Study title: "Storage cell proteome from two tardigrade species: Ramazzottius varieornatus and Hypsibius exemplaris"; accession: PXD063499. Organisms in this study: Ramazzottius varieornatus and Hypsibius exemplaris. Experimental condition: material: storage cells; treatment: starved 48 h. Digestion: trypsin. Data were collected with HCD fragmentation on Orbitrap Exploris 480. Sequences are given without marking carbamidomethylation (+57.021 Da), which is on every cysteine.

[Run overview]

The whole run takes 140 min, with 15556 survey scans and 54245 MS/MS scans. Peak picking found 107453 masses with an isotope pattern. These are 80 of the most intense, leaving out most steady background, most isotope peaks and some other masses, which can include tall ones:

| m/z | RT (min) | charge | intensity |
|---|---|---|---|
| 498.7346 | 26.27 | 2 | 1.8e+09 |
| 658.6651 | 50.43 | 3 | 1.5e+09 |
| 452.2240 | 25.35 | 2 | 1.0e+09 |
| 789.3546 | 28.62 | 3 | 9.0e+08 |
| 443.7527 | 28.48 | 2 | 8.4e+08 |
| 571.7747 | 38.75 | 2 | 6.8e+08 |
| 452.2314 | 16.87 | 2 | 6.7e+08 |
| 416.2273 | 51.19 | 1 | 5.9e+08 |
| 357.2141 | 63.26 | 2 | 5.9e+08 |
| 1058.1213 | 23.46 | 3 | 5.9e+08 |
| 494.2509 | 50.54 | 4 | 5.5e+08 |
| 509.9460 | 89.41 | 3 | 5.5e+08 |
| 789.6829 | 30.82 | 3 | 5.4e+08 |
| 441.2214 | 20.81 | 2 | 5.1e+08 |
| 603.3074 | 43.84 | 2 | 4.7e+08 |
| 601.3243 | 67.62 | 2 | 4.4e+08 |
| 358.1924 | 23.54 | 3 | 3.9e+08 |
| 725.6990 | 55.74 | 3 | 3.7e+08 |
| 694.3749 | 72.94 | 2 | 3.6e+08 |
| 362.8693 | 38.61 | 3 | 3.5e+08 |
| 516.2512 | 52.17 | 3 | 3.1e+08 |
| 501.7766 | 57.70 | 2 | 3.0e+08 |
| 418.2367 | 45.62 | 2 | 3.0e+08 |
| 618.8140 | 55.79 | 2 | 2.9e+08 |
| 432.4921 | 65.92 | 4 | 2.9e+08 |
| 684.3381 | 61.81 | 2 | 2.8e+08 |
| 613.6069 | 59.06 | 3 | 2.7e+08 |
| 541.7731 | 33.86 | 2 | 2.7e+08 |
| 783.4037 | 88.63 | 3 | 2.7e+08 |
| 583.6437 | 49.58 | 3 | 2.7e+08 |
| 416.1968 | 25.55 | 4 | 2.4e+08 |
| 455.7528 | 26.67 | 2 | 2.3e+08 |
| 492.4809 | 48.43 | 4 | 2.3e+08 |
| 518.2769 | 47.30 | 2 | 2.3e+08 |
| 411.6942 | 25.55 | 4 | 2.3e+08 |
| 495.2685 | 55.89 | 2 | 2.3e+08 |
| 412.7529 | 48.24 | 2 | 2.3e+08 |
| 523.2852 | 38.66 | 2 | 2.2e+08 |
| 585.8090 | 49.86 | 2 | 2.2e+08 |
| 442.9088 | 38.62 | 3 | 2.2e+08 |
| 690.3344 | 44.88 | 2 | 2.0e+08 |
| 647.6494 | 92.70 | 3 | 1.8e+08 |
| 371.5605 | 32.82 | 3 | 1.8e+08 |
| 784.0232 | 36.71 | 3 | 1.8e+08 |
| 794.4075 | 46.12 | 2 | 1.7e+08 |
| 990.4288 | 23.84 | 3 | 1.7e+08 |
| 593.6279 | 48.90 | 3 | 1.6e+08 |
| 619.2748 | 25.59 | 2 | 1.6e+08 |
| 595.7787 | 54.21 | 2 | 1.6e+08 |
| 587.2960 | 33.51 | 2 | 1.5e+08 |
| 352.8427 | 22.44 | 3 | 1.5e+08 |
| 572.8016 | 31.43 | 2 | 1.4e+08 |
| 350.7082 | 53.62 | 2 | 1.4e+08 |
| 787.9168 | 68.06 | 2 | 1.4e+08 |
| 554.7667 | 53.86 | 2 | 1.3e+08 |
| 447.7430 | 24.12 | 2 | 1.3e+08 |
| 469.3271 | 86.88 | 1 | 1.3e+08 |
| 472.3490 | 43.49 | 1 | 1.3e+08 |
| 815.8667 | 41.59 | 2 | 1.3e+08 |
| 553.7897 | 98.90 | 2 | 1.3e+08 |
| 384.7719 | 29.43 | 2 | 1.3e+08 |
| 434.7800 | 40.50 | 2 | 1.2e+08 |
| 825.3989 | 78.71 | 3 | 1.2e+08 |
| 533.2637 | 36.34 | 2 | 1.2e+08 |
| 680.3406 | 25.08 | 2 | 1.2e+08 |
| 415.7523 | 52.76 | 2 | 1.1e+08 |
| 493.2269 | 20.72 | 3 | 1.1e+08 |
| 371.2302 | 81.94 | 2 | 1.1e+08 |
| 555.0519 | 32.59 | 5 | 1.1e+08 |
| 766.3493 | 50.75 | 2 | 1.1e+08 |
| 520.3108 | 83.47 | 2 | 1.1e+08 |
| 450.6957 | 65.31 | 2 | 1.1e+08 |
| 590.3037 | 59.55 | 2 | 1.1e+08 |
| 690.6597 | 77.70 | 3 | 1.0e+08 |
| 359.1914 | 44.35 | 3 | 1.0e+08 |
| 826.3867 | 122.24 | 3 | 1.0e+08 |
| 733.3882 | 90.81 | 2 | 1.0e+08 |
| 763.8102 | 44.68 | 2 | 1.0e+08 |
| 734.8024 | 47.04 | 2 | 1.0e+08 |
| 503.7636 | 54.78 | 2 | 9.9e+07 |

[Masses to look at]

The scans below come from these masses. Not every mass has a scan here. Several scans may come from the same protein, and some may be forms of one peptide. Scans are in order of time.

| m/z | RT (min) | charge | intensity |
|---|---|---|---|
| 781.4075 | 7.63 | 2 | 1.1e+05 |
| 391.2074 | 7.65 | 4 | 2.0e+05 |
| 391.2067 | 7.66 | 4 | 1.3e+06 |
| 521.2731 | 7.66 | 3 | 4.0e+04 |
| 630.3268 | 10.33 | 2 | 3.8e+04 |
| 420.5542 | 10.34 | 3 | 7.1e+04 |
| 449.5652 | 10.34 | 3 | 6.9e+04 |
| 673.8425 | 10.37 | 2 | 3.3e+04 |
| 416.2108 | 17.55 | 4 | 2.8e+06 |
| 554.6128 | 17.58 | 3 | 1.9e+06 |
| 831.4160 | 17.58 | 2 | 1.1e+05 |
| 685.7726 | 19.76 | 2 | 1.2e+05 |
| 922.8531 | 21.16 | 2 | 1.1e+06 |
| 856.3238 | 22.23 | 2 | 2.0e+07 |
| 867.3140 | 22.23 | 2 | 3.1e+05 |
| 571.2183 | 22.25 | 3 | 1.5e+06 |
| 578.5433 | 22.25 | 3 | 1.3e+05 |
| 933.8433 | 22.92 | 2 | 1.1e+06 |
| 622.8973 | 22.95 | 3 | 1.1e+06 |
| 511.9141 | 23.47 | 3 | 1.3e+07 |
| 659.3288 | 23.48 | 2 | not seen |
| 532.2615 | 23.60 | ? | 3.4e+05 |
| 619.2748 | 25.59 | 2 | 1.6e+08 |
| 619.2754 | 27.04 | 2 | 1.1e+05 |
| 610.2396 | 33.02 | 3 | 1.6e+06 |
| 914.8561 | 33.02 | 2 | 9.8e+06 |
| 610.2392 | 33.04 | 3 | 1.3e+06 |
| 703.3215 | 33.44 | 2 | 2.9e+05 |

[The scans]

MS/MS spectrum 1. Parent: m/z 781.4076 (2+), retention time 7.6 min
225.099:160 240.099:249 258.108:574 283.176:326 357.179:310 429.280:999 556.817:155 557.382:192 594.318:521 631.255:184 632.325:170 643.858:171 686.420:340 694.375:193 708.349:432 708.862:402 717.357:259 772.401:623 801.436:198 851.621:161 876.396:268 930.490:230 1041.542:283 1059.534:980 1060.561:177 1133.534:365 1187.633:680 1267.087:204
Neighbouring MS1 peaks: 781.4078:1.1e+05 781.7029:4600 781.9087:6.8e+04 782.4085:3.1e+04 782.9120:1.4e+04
Proposed peptide: SSTVKEEDEKPGKK
Conf.: 0.99
Matched peaks: b3-H2O = 258.108, internal KPG = 283.176, b4-H2O = 357.179, y4 = 429.280, y5 = 557.382, y10++ = 594.318, b6 = 632.325, y11++ = 643.858, y6 = 686.420, y12++ = 694.375, b13++ = 708.349, p-H2O++ = 772.401, b8 = 876.396, y8 = 930.490, y9 = 1059.534, b10 = 1133.534, y10 = 1187.633

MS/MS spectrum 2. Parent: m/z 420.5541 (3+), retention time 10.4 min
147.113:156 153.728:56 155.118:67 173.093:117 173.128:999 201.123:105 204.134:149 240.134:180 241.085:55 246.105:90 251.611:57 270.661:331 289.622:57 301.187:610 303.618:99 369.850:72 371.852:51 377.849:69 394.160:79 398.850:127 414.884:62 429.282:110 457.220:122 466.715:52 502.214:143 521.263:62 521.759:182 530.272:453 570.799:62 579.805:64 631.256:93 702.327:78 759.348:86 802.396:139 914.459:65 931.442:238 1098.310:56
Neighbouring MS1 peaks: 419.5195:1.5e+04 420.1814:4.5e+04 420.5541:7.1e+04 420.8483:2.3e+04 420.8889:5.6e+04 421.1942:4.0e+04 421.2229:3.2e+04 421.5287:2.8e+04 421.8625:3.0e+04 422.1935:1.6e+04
Proposed peptide: TVKEEDEKPGK
Conf.: 0.99
Matched peaks: y1 = 147.113, a2 = 173.128, b2 = 201.123, y2 = 204.134, y5-H2O++ = 270.661, y3 = 301.187, y4 = 429.282, y8-H2O++ = 457.220, internal KEED = 502.214, y9-H2O++ = 521.263, y9-NH3++ = 521.759, y9++ = 530.272, y10-H2O++ = 570.799, y10++ = 579.805, b6 = 702.327, y7 = 802.396, y8 = 931.442

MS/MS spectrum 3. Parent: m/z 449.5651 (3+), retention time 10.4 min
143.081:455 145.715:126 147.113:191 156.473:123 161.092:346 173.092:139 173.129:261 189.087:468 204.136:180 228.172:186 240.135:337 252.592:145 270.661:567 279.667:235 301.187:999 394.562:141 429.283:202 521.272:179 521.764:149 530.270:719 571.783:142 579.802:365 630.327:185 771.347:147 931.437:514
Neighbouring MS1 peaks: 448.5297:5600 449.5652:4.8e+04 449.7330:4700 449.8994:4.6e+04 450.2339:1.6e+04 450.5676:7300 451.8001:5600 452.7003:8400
Relative to scan 2, this peptide measures about 87.03 Da heavier. The two peak together, so the shorter may have broken off the longer in the ion source. The peaks in common include scan 2's y1, y2, y3, y4, y8, y9++ and y10++.
Proposed peptide: STVKEEDEKPGK
Conf.: 0.99
Matched peaks: y1 = 147.113, a2 = 161.092, b2 = 189.087, y2 = 204.136, internal VK = 228.172, y5-H2O++ = 270.661, y5++ = 279.667, y3 = 301.187, y4 = 429.283, y9++ = 530.270, y10++ = 579.802, y11++ = 630.327, b7-H2O = 771.347, y8 = 931.437

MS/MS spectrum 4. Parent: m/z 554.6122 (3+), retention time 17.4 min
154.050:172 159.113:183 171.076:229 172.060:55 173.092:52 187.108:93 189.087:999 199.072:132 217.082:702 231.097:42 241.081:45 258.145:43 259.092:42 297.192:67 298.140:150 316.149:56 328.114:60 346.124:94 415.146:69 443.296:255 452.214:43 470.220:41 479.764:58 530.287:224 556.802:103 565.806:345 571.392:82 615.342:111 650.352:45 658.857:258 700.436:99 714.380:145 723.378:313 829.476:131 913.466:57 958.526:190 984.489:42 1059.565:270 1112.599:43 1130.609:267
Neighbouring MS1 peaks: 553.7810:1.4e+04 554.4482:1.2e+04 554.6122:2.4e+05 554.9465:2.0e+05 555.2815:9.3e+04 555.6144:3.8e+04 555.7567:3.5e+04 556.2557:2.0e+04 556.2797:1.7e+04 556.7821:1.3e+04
Proposed peptide: SEESVATEEEKPAKK
Conf.: 0.99
Matched peaks: internal SV-CO = 159.113, internal AT = 173.092, internal SV = 187.108, a2 = 189.087, b2-H2O = 199.072, b2 = 217.082, internal TE = 231.097, internal EE-H2O = 241.081, internal EK = 258.145, internal EE = 259.092, internal KPA = 297.192, internal ESV-H2O = 298.140, internal ESV = 316.149, b3-H2O = 328.114, b3 = 346.124, b4-H2O = 415.146, y4 = 443.296, y8++ = 479.764, y9++ = 530.287, y10-H2O++ = 556.802, y10++ = 565.806, y5 = 571.392, y11++ = 615.342, y12-NH3++ = 650.352, y12++ = 658.857, y6 = 700.436, y13-H2O++ = 714.380, y13++ = 723.378, y7 = 829.476, y8 = 958.526, y9 = 1059.565, y10-H2O = 1112.599, y10 = 1130.609

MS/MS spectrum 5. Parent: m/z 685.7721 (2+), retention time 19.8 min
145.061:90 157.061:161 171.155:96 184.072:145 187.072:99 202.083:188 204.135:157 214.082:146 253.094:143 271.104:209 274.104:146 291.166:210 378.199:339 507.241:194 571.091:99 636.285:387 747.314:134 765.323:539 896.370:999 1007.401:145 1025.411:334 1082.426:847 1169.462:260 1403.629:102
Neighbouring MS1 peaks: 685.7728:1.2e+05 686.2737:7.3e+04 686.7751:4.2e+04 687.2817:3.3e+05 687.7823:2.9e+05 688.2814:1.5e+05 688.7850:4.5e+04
Proposed peptide: GGSSGEMEEESSGK
Conf.: 0.99
Matched peaks: internal GS = 145.061, b3-H2O = 184.072, internal GE = 187.072, b3 = 202.083, y2 = 204.135, b4-H2O = 271.104, internal SGE = 274.104, y3 = 291.166, y4 = 378.199, y5 = 507.241, y6 = 636.285, y7-H2O = 747.314, y7 = 765.323, y8 = 896.370, y9-H2O = 1007.401, y9 = 1025.411, y10 = 1082.426, y11 = 1169.462

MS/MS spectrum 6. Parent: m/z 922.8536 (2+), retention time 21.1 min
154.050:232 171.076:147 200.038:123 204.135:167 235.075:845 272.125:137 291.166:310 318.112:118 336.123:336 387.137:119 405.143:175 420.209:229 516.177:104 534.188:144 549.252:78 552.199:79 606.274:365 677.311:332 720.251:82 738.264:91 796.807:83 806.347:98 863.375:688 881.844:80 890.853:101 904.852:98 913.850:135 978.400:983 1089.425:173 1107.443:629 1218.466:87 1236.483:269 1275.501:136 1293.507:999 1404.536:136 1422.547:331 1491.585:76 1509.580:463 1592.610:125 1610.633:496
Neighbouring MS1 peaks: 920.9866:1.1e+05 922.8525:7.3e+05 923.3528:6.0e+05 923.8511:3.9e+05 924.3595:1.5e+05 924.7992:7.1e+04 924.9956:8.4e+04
Proposed peptide: SM(ox)TSEGEEDGEAGEESGK
Conf.: 0.99
Matched peaks: b2-CH4SO = 171.076, y2 = 204.135, b2 = 235.075, b3-CH4SO = 272.125, y3 = 291.166, b3-H2O = 318.112, b3 = 336.123, b4-H2O = 405.143, y4 = 420.209, b5-H2O = 534.188, y5 = 549.252, b5 = 552.199, y6 = 606.274, y7 = 677.311, b7-H2O = 720.251, b7 = 738.264, y16-H2O++ = 796.807, y8 = 806.347, y9 = 863.375, p-CH4SO++ = 890.853, p-H2O++ = 913.850, y10 = 978.400, y11-H2O = 1089.425, y11 = 1107.443, y12-H2O = 1218.466, y12 = 1236.483, y13-H2O = 1275.501, y13 = 1293.507, y14-H2O = 1404.536, y14 = 1422.547, y15-H2O = 1491.585, y15 = 1509.580, y16-H2O = 1592.610, y16 = 1610.633

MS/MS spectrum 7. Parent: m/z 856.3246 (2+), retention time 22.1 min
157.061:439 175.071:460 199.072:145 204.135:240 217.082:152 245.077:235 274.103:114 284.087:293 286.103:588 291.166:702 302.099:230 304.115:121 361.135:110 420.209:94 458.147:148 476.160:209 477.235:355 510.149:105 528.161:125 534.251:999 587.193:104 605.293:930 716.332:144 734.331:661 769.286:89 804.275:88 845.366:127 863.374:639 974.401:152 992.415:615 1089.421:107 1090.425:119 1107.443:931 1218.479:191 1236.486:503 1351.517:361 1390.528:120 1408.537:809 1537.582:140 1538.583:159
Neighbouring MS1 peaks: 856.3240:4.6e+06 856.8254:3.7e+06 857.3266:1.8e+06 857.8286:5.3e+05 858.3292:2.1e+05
Proposed peptide: SSEGDEDEEEAGGESGK
Conf.: 0.99
Matched peaks: b2-H2O = 157.061, b2 = 175.071, internal SE-H2O = 199.072, y2 = 204.135, internal SE = 217.082, internal DE = 245.077, internal SEG = 274.103, internal EGD-H2O = 284.087, b3-H2O = 286.103, y3 = 291.166, internal EGD = 302.099, b3 = 304.115, b4 = 361.135, y4 = 420.209, b5-H2O = 458.147, b5 = 476.160, y5 = 477.235, y6 = 534.251, b6-H2O = 587.193, y7 = 605.293, y8 = 734.331, y15++ = 769.286, y9-H2O = 845.366, y9 = 863.374, y10-H2O = 974.401, y10 = 992.415, y11-NH3 = 1090.425, y11 = 1107.443, y12-H2O = 1218.479, y12 = 1236.486, y13 = 1351.517, y14-H2O = 1390.528, y14 = 1408.537, y15 = 1537.582, y15 iso1 = 1538.583

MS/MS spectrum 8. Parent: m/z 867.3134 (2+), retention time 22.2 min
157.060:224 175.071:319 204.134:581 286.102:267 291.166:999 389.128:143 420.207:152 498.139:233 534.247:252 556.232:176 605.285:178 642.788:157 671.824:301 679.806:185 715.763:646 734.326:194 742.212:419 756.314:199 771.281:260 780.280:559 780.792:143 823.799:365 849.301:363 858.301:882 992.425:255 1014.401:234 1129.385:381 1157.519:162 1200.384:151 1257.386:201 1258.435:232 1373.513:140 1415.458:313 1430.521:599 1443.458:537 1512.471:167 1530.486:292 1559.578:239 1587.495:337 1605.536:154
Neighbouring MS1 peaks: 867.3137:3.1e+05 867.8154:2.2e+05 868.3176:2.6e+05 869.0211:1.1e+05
Against scan 7, the neutral mass is about 21.98 Da heavier. Recurring here: scan 7's b2, y2, y3, y4, y6, y7, y8 and y10. Moved by the same mass, divided by the ion's charge: that scan's b5 to 498.139, y13 to 1373.513, y14 to 1430.521, y15 to 1559.578, y15++ to 780.280.
Proposed peptide: SSEGDEDEEEAGGESGK + a sodium ion in place of a proton (+21.982 Da) (site open)
Conf.: 0.90
Matched peaks: b2-H2O = 157.060, b2 = 175.071, y2 = 204.134, b3-H2O = 286.102, y3 = 291.166, y4 = 420.207, b5 = 498.139, y6 = 534.247, y7 = 605.285, y14++ = 715.763, y8 = 734.326, b7 = 742.212, y15-H2O++ = 771.281, y15++ = 780.280, y16++ = 823.799, p-H2O++ = 858.301, y10 = 992.425, b11 = 1200.384, b12 = 1257.386, y13 = 1373.513, a14 = 1415.458, y14 = 1430.521, b14 = 1443.458, b15-H2O = 1512.471, b15 = 1530.486, y15 = 1559.578, b16 = 1587.495

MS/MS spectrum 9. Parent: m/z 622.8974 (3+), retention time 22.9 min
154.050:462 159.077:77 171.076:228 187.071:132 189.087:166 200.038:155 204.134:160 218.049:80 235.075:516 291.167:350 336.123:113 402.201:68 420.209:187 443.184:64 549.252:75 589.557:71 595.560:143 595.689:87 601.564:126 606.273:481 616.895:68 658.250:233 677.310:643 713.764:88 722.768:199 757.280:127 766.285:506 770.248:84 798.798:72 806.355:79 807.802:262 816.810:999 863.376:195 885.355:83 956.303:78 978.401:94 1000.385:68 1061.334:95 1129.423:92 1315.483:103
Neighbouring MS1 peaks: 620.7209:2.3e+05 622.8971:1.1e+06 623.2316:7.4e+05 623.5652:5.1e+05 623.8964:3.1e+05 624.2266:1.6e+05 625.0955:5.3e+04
Relative to scan 6, this peptide measures about 21.98 Da heavier. Recurring here: that scan's y2, y3, y4, y5, y6, y7, y8 and y9. Moved by the same mass: that scan's y10 to 1000.385, y11 to 1129.423, y13 to 1315.483.
Proposed peptide: SM(ox)TSEGEEDGEAGEESGK with a sodium ion in place of a proton (+21.982 Da) (unlocalised)
Conf.: 0.90
Matched peaks: internal EG-CO = 159.077, b2-CH4SO = 171.076, internal EG = 187.071, internal TS = 189.087, y2 = 204.134, b2 = 235.075, y3 = 291.167, b3 = 336.123, y4-H2O = 402.201, y4 = 420.209, y5 = 549.252, p-CH4SO+++ = 601.564, y6 = 606.273, p-H2O+++ = 616.895, y13++ = 658.250, y7 = 677.310, y14-H2O++ = 713.764, y14++ = 722.768, y15-H2O++ = 757.280, y15++ = 766.285, y8 = 806.355, y16-H2O++ = 807.802, y16++ = 816.810, y9 = 863.376, y10 = 1000.385, b10 = 1061.334, y11 = 1129.423, y13 = 1315.483

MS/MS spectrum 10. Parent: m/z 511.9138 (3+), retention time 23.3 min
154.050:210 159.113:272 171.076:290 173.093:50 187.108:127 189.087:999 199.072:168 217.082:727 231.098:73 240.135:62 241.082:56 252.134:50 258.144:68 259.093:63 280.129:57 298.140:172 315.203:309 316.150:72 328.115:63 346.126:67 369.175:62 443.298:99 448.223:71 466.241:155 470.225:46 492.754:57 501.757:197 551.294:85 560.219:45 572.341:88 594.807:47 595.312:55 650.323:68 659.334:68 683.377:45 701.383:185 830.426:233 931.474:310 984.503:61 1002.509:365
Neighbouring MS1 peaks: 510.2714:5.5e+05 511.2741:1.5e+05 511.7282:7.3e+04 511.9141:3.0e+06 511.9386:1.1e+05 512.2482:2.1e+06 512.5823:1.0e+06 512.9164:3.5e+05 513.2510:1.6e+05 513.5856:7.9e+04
Compared with scan 4, this peptide measures about 128.10 Da lighter. Shared peaks include that scan's b2 and b3. Moved by the same mass: scan 4's y4 to 315.203 (y3 here), y5 to 443.298 (y4 here), y6 to 572.341 (y5 here), y7 to 701.383 (y6 here), y8 to 830.426 (y7 here).
Proposed peptide: SEESVATEEEKPAK
Conf.: 0.99
Matched peaks: internal SV-CO = 159.113, internal AT = 173.093, internal SV = 187.108, a2 = 189.087, b2-H2O = 199.072, b2 = 217.082, internal TE = 231.098, internal EK-H2O = 240.135, internal EE-H2O = 241.082, internal EK = 258.144, internal EE = 259.093, internal ESV-H2O = 298.140, y3 = 315.203, internal ESV = 316.150, b3-H2O = 328.115, b3 = 346.126, y4 = 443.298, y8++ = 466.241, y9-H2O++ = 492.754, y9++ = 501.757, y10++ = 551.294, y5 = 572.341, y11++ = 594.807, y11++ iso1 = 595.312, y12-H2O++ = 650.323, y12++ = 659.334, y6-H2O = 683.377, y6 = 701.383, y7 = 830.426, y8 = 931.474, y9-H2O = 984.503, y9 = 1002.509

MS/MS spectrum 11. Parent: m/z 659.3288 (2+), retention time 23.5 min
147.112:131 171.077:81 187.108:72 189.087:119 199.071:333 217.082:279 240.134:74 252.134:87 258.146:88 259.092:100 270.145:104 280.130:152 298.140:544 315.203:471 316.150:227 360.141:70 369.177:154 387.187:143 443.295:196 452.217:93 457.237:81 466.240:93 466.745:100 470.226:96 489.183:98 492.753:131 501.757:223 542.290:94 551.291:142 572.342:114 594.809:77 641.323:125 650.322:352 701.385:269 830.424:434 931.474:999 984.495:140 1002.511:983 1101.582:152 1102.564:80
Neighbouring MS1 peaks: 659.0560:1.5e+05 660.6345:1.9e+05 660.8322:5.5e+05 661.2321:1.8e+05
Relative to scan 10, the neutral mass is about 216.08 Da lighter. Shared peaks include scan 10's y6, y7, y8, y8++, y9, y9++, y10++ and y11++.
Proposed peptide: ESVATEEEKPAK
Conf.: 0.99
Matched peaks: y1 = 147.112, internal SV = 187.108, a2 = 189.087, b2-H2O = 199.071, b2 = 217.082, internal EK-H2O = 240.134, internal EK = 258.146, internal EE = 259.092, b3-H2O = 298.140, y3 = 315.203, b3 = 316.150, internal TEE = 360.141, b4-H2O = 369.177, b4 = 387.187, y4 = 443.295, y8-H2O++ = 457.237, y8++ = 466.240, y8++ iso1 = 466.745, b5-H2O = 470.226, internal TEEE = 489.183, y9-H2O++ = 492.753, y9++ = 501.757, y10-H2O++ = 542.290, y10++ = 551.291, y5 = 572.342, y11++ = 594.809, p-H2O++ = 650.322, y6 = 701.385, y7 = 830.424, y8 = 931.474, y9-H2O = 984.495, y9 = 1002.511, y10 = 1101.582

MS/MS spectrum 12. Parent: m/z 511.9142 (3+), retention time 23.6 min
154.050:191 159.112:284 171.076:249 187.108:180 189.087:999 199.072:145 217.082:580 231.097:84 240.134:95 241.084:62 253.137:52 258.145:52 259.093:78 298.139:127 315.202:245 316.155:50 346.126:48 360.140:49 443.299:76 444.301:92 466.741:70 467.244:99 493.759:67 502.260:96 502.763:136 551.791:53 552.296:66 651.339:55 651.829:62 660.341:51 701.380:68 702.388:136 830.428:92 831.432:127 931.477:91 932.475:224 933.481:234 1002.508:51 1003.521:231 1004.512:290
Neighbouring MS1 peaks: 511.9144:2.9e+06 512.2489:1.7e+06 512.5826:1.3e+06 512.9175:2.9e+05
The same precursor as scan 10 and at about the same time. Shared peaks include that scan's b2, b3, y3, y4, y6, y7, y8 and y9.
Proposed peptide: SEESVATEEEKPAK
Conf.: 0.99
Matched peaks: a2 = 189.087, b2-H2O = 199.072, b2 = 217.082, internal SVA-H2O = 240.134, internal SVA = 258.145, y3 = 315.202, b3 = 346.126, internal TEE = 360.140, y4 = 443.299, y6 = 701.380, y7 = 830.428, y8 = 931.477, y9 = 1002.508

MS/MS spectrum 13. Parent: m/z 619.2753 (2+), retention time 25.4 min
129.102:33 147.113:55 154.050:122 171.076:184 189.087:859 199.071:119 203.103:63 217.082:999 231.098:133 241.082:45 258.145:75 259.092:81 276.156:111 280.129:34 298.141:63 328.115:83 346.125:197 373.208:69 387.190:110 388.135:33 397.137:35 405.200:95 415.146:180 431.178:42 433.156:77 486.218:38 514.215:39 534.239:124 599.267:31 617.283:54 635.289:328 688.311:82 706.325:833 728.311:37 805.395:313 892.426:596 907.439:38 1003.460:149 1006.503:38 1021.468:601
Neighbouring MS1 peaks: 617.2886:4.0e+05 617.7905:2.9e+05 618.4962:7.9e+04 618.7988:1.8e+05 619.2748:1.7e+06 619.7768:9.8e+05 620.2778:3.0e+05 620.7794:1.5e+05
Compared with scan 10, the neutral mass is about 296.18 Da lighter. Shared peaks include that scan's b2 and b3. Moved by the same mass: scan 10's y4 to 147.113 (y1 here), y5 to 276.156 (y2 here), y6 to 405.200 (y3 here), y7 to 534.239 (y4 here), y8 to 635.289 (y5 here).
Proposed peptide: SEESVATEEEK
Conf.: 0.99
Matched peaks: y1-H2O = 129.102, y1 = 147.113, a2 = 189.087, b2-H2O = 199.071, internal TE-CO = 203.103, b2 = 217.082, internal TE = 231.098, internal EE-H2O = 241.082, y2-H2O = 258.145, internal EE = 259.092, y2 = 276.156, b3-H2O = 328.115, b3 = 346.125, y3-H2O = 387.190, internal EEE = 388.135, y3 = 405.200, b4-H2O = 415.146, internal ATEE = 431.178, b4 = 433.156, b5-H2O = 514.215, y4 = 534.239, y5-H2O = 617.283, y5 = 635.289, y6-H2O = 688.311, y6 = 706.325, y7 = 805.395, y8 = 892.426, y9-H2O = 1003.460, y9 = 1021.468

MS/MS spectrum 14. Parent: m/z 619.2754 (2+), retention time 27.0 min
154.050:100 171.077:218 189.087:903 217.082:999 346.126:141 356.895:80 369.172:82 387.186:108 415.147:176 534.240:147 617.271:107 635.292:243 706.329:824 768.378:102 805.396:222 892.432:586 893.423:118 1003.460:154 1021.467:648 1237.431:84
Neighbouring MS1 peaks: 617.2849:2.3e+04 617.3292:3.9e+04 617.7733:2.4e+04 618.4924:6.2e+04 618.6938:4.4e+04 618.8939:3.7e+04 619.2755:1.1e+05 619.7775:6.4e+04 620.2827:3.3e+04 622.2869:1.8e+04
The same precursor as scan 13, but 2 min later. The peaks in common include scan 13's b2, b3, y4, y5, y6, y7, y8 and y9.
Proposed peptide: SEESVATEEEK
Conf.: 0.99
Matched peaks: a2 = 189.087, b2 = 217.082, b3 = 346.126, y3-H2O = 387.186, b4-H2O = 415.147, y4 = 534.240, y5-H2O = 617.271, y5 = 635.292, y6 = 706.329, y7 = 805.396, y8 = 892.432, y9-H2O = 1003.460, y9 = 1021.467

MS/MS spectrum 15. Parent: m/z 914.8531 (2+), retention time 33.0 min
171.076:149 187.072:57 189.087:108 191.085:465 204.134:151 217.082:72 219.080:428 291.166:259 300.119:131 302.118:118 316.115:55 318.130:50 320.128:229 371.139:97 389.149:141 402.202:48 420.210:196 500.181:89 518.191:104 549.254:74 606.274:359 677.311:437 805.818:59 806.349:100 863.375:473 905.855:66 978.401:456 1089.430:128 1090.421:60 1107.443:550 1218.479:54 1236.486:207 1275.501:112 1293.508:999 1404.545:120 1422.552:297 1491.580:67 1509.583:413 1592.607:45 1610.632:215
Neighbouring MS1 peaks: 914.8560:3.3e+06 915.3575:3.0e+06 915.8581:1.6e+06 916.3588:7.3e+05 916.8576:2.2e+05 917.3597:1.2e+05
Compared with scan 6, this peptide measures about 16.00 Da lighter. Shared peaks include scan 6's y9, y10, y11, y12, y13, y14, y15 and y16. Moved by the same mass: scan 6's b2 to 219.080, b3 to 320.128.
Proposed peptide: SMTSEGEEDGEAGEESGK
Conf.: 0.99
Matched peaks: internal TS-H2O = 171.076, internal EG = 187.072, internal TS = 189.087, a2 = 191.085, y2 = 204.134, internal SE = 217.082, b2 = 219.080, y3 = 291.166, internal TSE-H2O = 300.119, b3-H2O = 302.118, internal EGE = 316.115, internal TSE = 318.130, b3 = 320.128, b4-H2O = 389.149, y4-H2O = 402.202, y4 = 420.210, b5-H2O = 518.191, y5 = 549.254, y6 = 606.274, y7 = 677.311, y16++ = 805.818, y8 = 806.349, y9 = 863.375, p-H2O++ = 905.855, y10 = 978.401, y11-H2O = 1089.430, y11-NH3 = 1090.421, y11 = 1107.443, y12-H2O = 1218.479, y12 = 1236.486, y13-H2O = 1275.501, y13 = 1293.508, y14-H2O = 1404.545, y14 = 1422.552, y15-H2O = 1491.580, y15 = 1509.583, y16-H2O = 1592.607, y16 = 1610.632

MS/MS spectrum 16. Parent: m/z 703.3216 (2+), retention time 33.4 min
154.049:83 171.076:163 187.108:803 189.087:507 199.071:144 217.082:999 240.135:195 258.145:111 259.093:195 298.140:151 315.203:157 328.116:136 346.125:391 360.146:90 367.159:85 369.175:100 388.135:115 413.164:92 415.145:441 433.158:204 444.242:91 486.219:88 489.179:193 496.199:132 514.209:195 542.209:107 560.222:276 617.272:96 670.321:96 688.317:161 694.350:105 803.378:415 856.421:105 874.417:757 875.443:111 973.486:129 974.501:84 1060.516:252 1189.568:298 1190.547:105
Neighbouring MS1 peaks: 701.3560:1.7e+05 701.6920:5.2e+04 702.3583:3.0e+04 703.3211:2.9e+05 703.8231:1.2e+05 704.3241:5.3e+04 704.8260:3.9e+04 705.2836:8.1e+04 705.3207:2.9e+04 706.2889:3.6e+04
Relative to scan 10, this peptide measures about 128.09 Da lighter. The peaks in common include scan 10's b2 and b3. Shifted by that mass: scan 10's y3 to 187.108 (y2 here), y4 to 315.203 (y3 here), y5 to 444.242 (y4 here), y8 to 803.378 (y7 here), y9 to 874.417 (y8 here).
Proposed peptide: SEESVATEEEKPA
Conf.: 0.99
Matched peaks: y2 = 187.108, a2 = 189.087, b2-H2O = 199.071, b2 = 217.082, internal EK-H2O = 240.135, internal EK = 258.145, internal EE = 259.093, y3 = 315.203, b3-H2O = 328.116, b3 = 346.125, internal EEE = 388.135, b4-H2O = 415.145, b4 = 433.158, y4 = 444.242, y7 = 803.378, y8 = 874.417, y9 = 973.486, y10 = 1060.516, y11 = 1189.568

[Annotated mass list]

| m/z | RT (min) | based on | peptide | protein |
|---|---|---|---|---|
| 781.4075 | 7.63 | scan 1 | SSTVKEEDEKPGKK | Reelin domain-containing protein (A0A1D1VB89) |
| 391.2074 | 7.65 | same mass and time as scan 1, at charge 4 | SSTVKEEDEKPGKK | Reelin domain-containing protein (A0A1D1VB89) |
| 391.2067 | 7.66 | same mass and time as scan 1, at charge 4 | SSTVKEEDEKPGKK | Reelin domain-containing protein (A0A1D1VB89) |
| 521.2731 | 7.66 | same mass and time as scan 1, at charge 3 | SSTVKEEDEKPGKK | Reelin domain-containing protein (A0A1D1VB89) |
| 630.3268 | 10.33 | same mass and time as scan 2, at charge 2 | TVKEEDEKPGK | Reelin domain-containing protein (A0A1D1VB89) |
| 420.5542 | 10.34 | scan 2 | TVKEEDEKPGK | Reelin domain-containing protein (A0A1D1VB89) |
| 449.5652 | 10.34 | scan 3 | STVKEEDEKPGK | Reelin domain-containing protein (A0A1D1VB89) |
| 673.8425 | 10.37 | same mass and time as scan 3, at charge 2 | STVKEEDEKPGK | Reelin domain-containing protein (A0A1D1VB89) |
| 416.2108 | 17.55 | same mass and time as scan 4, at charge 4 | SEESVATEEEKPAKK | Reelin domain-containing protein (A0A1D1VB89) |
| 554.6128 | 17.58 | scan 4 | SEESVATEEEKPAKK | Reelin domain-containing protein (A0A1D1VB89) |
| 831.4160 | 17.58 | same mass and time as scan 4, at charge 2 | SEESVATEEEKPAKK | Reelin domain-containing protein (A0A1D1VB89) |
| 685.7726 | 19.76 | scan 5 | GGSSGEMEEESSGK | Reelin domain-containing protein (A0A1D1VB89) |
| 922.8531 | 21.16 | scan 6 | SM(ox)TSEGEEDGEAGEESGK | Reelin domain-containing protein (A0A1D1VB89) |
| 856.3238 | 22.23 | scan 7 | SSEGDEDEEEAGGESGK | Reelin domain-containing protein (A0A1D1VB89) |
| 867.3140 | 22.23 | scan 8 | SSEGDEDEEEAGGESGK, carrying a sodium ion in place of a proton (+21.982 Da) at an undetermined site | Reelin domain-containing protein (A0A1D1VB89) |
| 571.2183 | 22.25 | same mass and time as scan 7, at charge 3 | SSEGDEDEEEAGGESGK | Reelin domain-containing protein (A0A1D1VB89) |
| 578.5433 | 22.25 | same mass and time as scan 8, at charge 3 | SSEGDEDEEEAGGESGK plus a sodium ion in place of a proton (+21.982 Da), site not determined | Reelin domain-containing protein (A0A1D1VB89) |
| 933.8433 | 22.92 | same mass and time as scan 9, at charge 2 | SM(ox)TSEGEEDGEAGEESGK + a sodium ion in place of a proton (+21.982 Da) (site open) | Reelin domain-containing protein (A0A1D1VB89) |
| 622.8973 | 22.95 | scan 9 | SM(ox)TSEGEEDGEAGEESGK with a sodium ion in place of a proton (+21.982 Da); the site is not settled | Reelin domain-containing protein (A0A1D1VB89) |
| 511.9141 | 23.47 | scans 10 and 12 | SEESVATEEEKPAK | Reelin domain-containing protein (A0A1D1VB89) |
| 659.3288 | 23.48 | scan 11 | ESVATEEEKPAK | Reelin domain-containing protein (A0A1D1VB89) |
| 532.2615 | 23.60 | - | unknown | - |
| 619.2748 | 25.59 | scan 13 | SEESVATEEEK | Reelin domain-containing protein (A0A1D1VB89) |
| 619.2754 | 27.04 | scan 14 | SEESVATEEEK | Reelin domain-containing protein (A0A1D1VB89) |
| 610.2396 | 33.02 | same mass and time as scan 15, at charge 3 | SMTSEGEEDGEAGEESGK | Reelin domain-containing protein (A0A1D1VB89) |
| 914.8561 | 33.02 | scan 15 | SMTSEGEEDGEAGEESGK | Reelin domain-containing protein (A0A1D1VB89) |
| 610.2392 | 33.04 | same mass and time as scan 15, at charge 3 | SMTSEGEEDGEAGEESGK | Reelin domain-containing protein (A0A1D1VB89) |
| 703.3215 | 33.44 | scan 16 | SEESVATEEEKPA | Reelin domain-containing protein (A0A1D1VB89) |

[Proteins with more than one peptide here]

- Scans 1, 2, 3, 4, 5, 6, 7, 8, 9, 10, 11, 12, 13, 14, 15 and 16: 11 peptides of Reelin domain-containing protein (RvY_09979, A0A1D1VB89). These scans cover residues 324-337, 346-360, 485-498, 524-540 and 558-575 of its 1109 residues.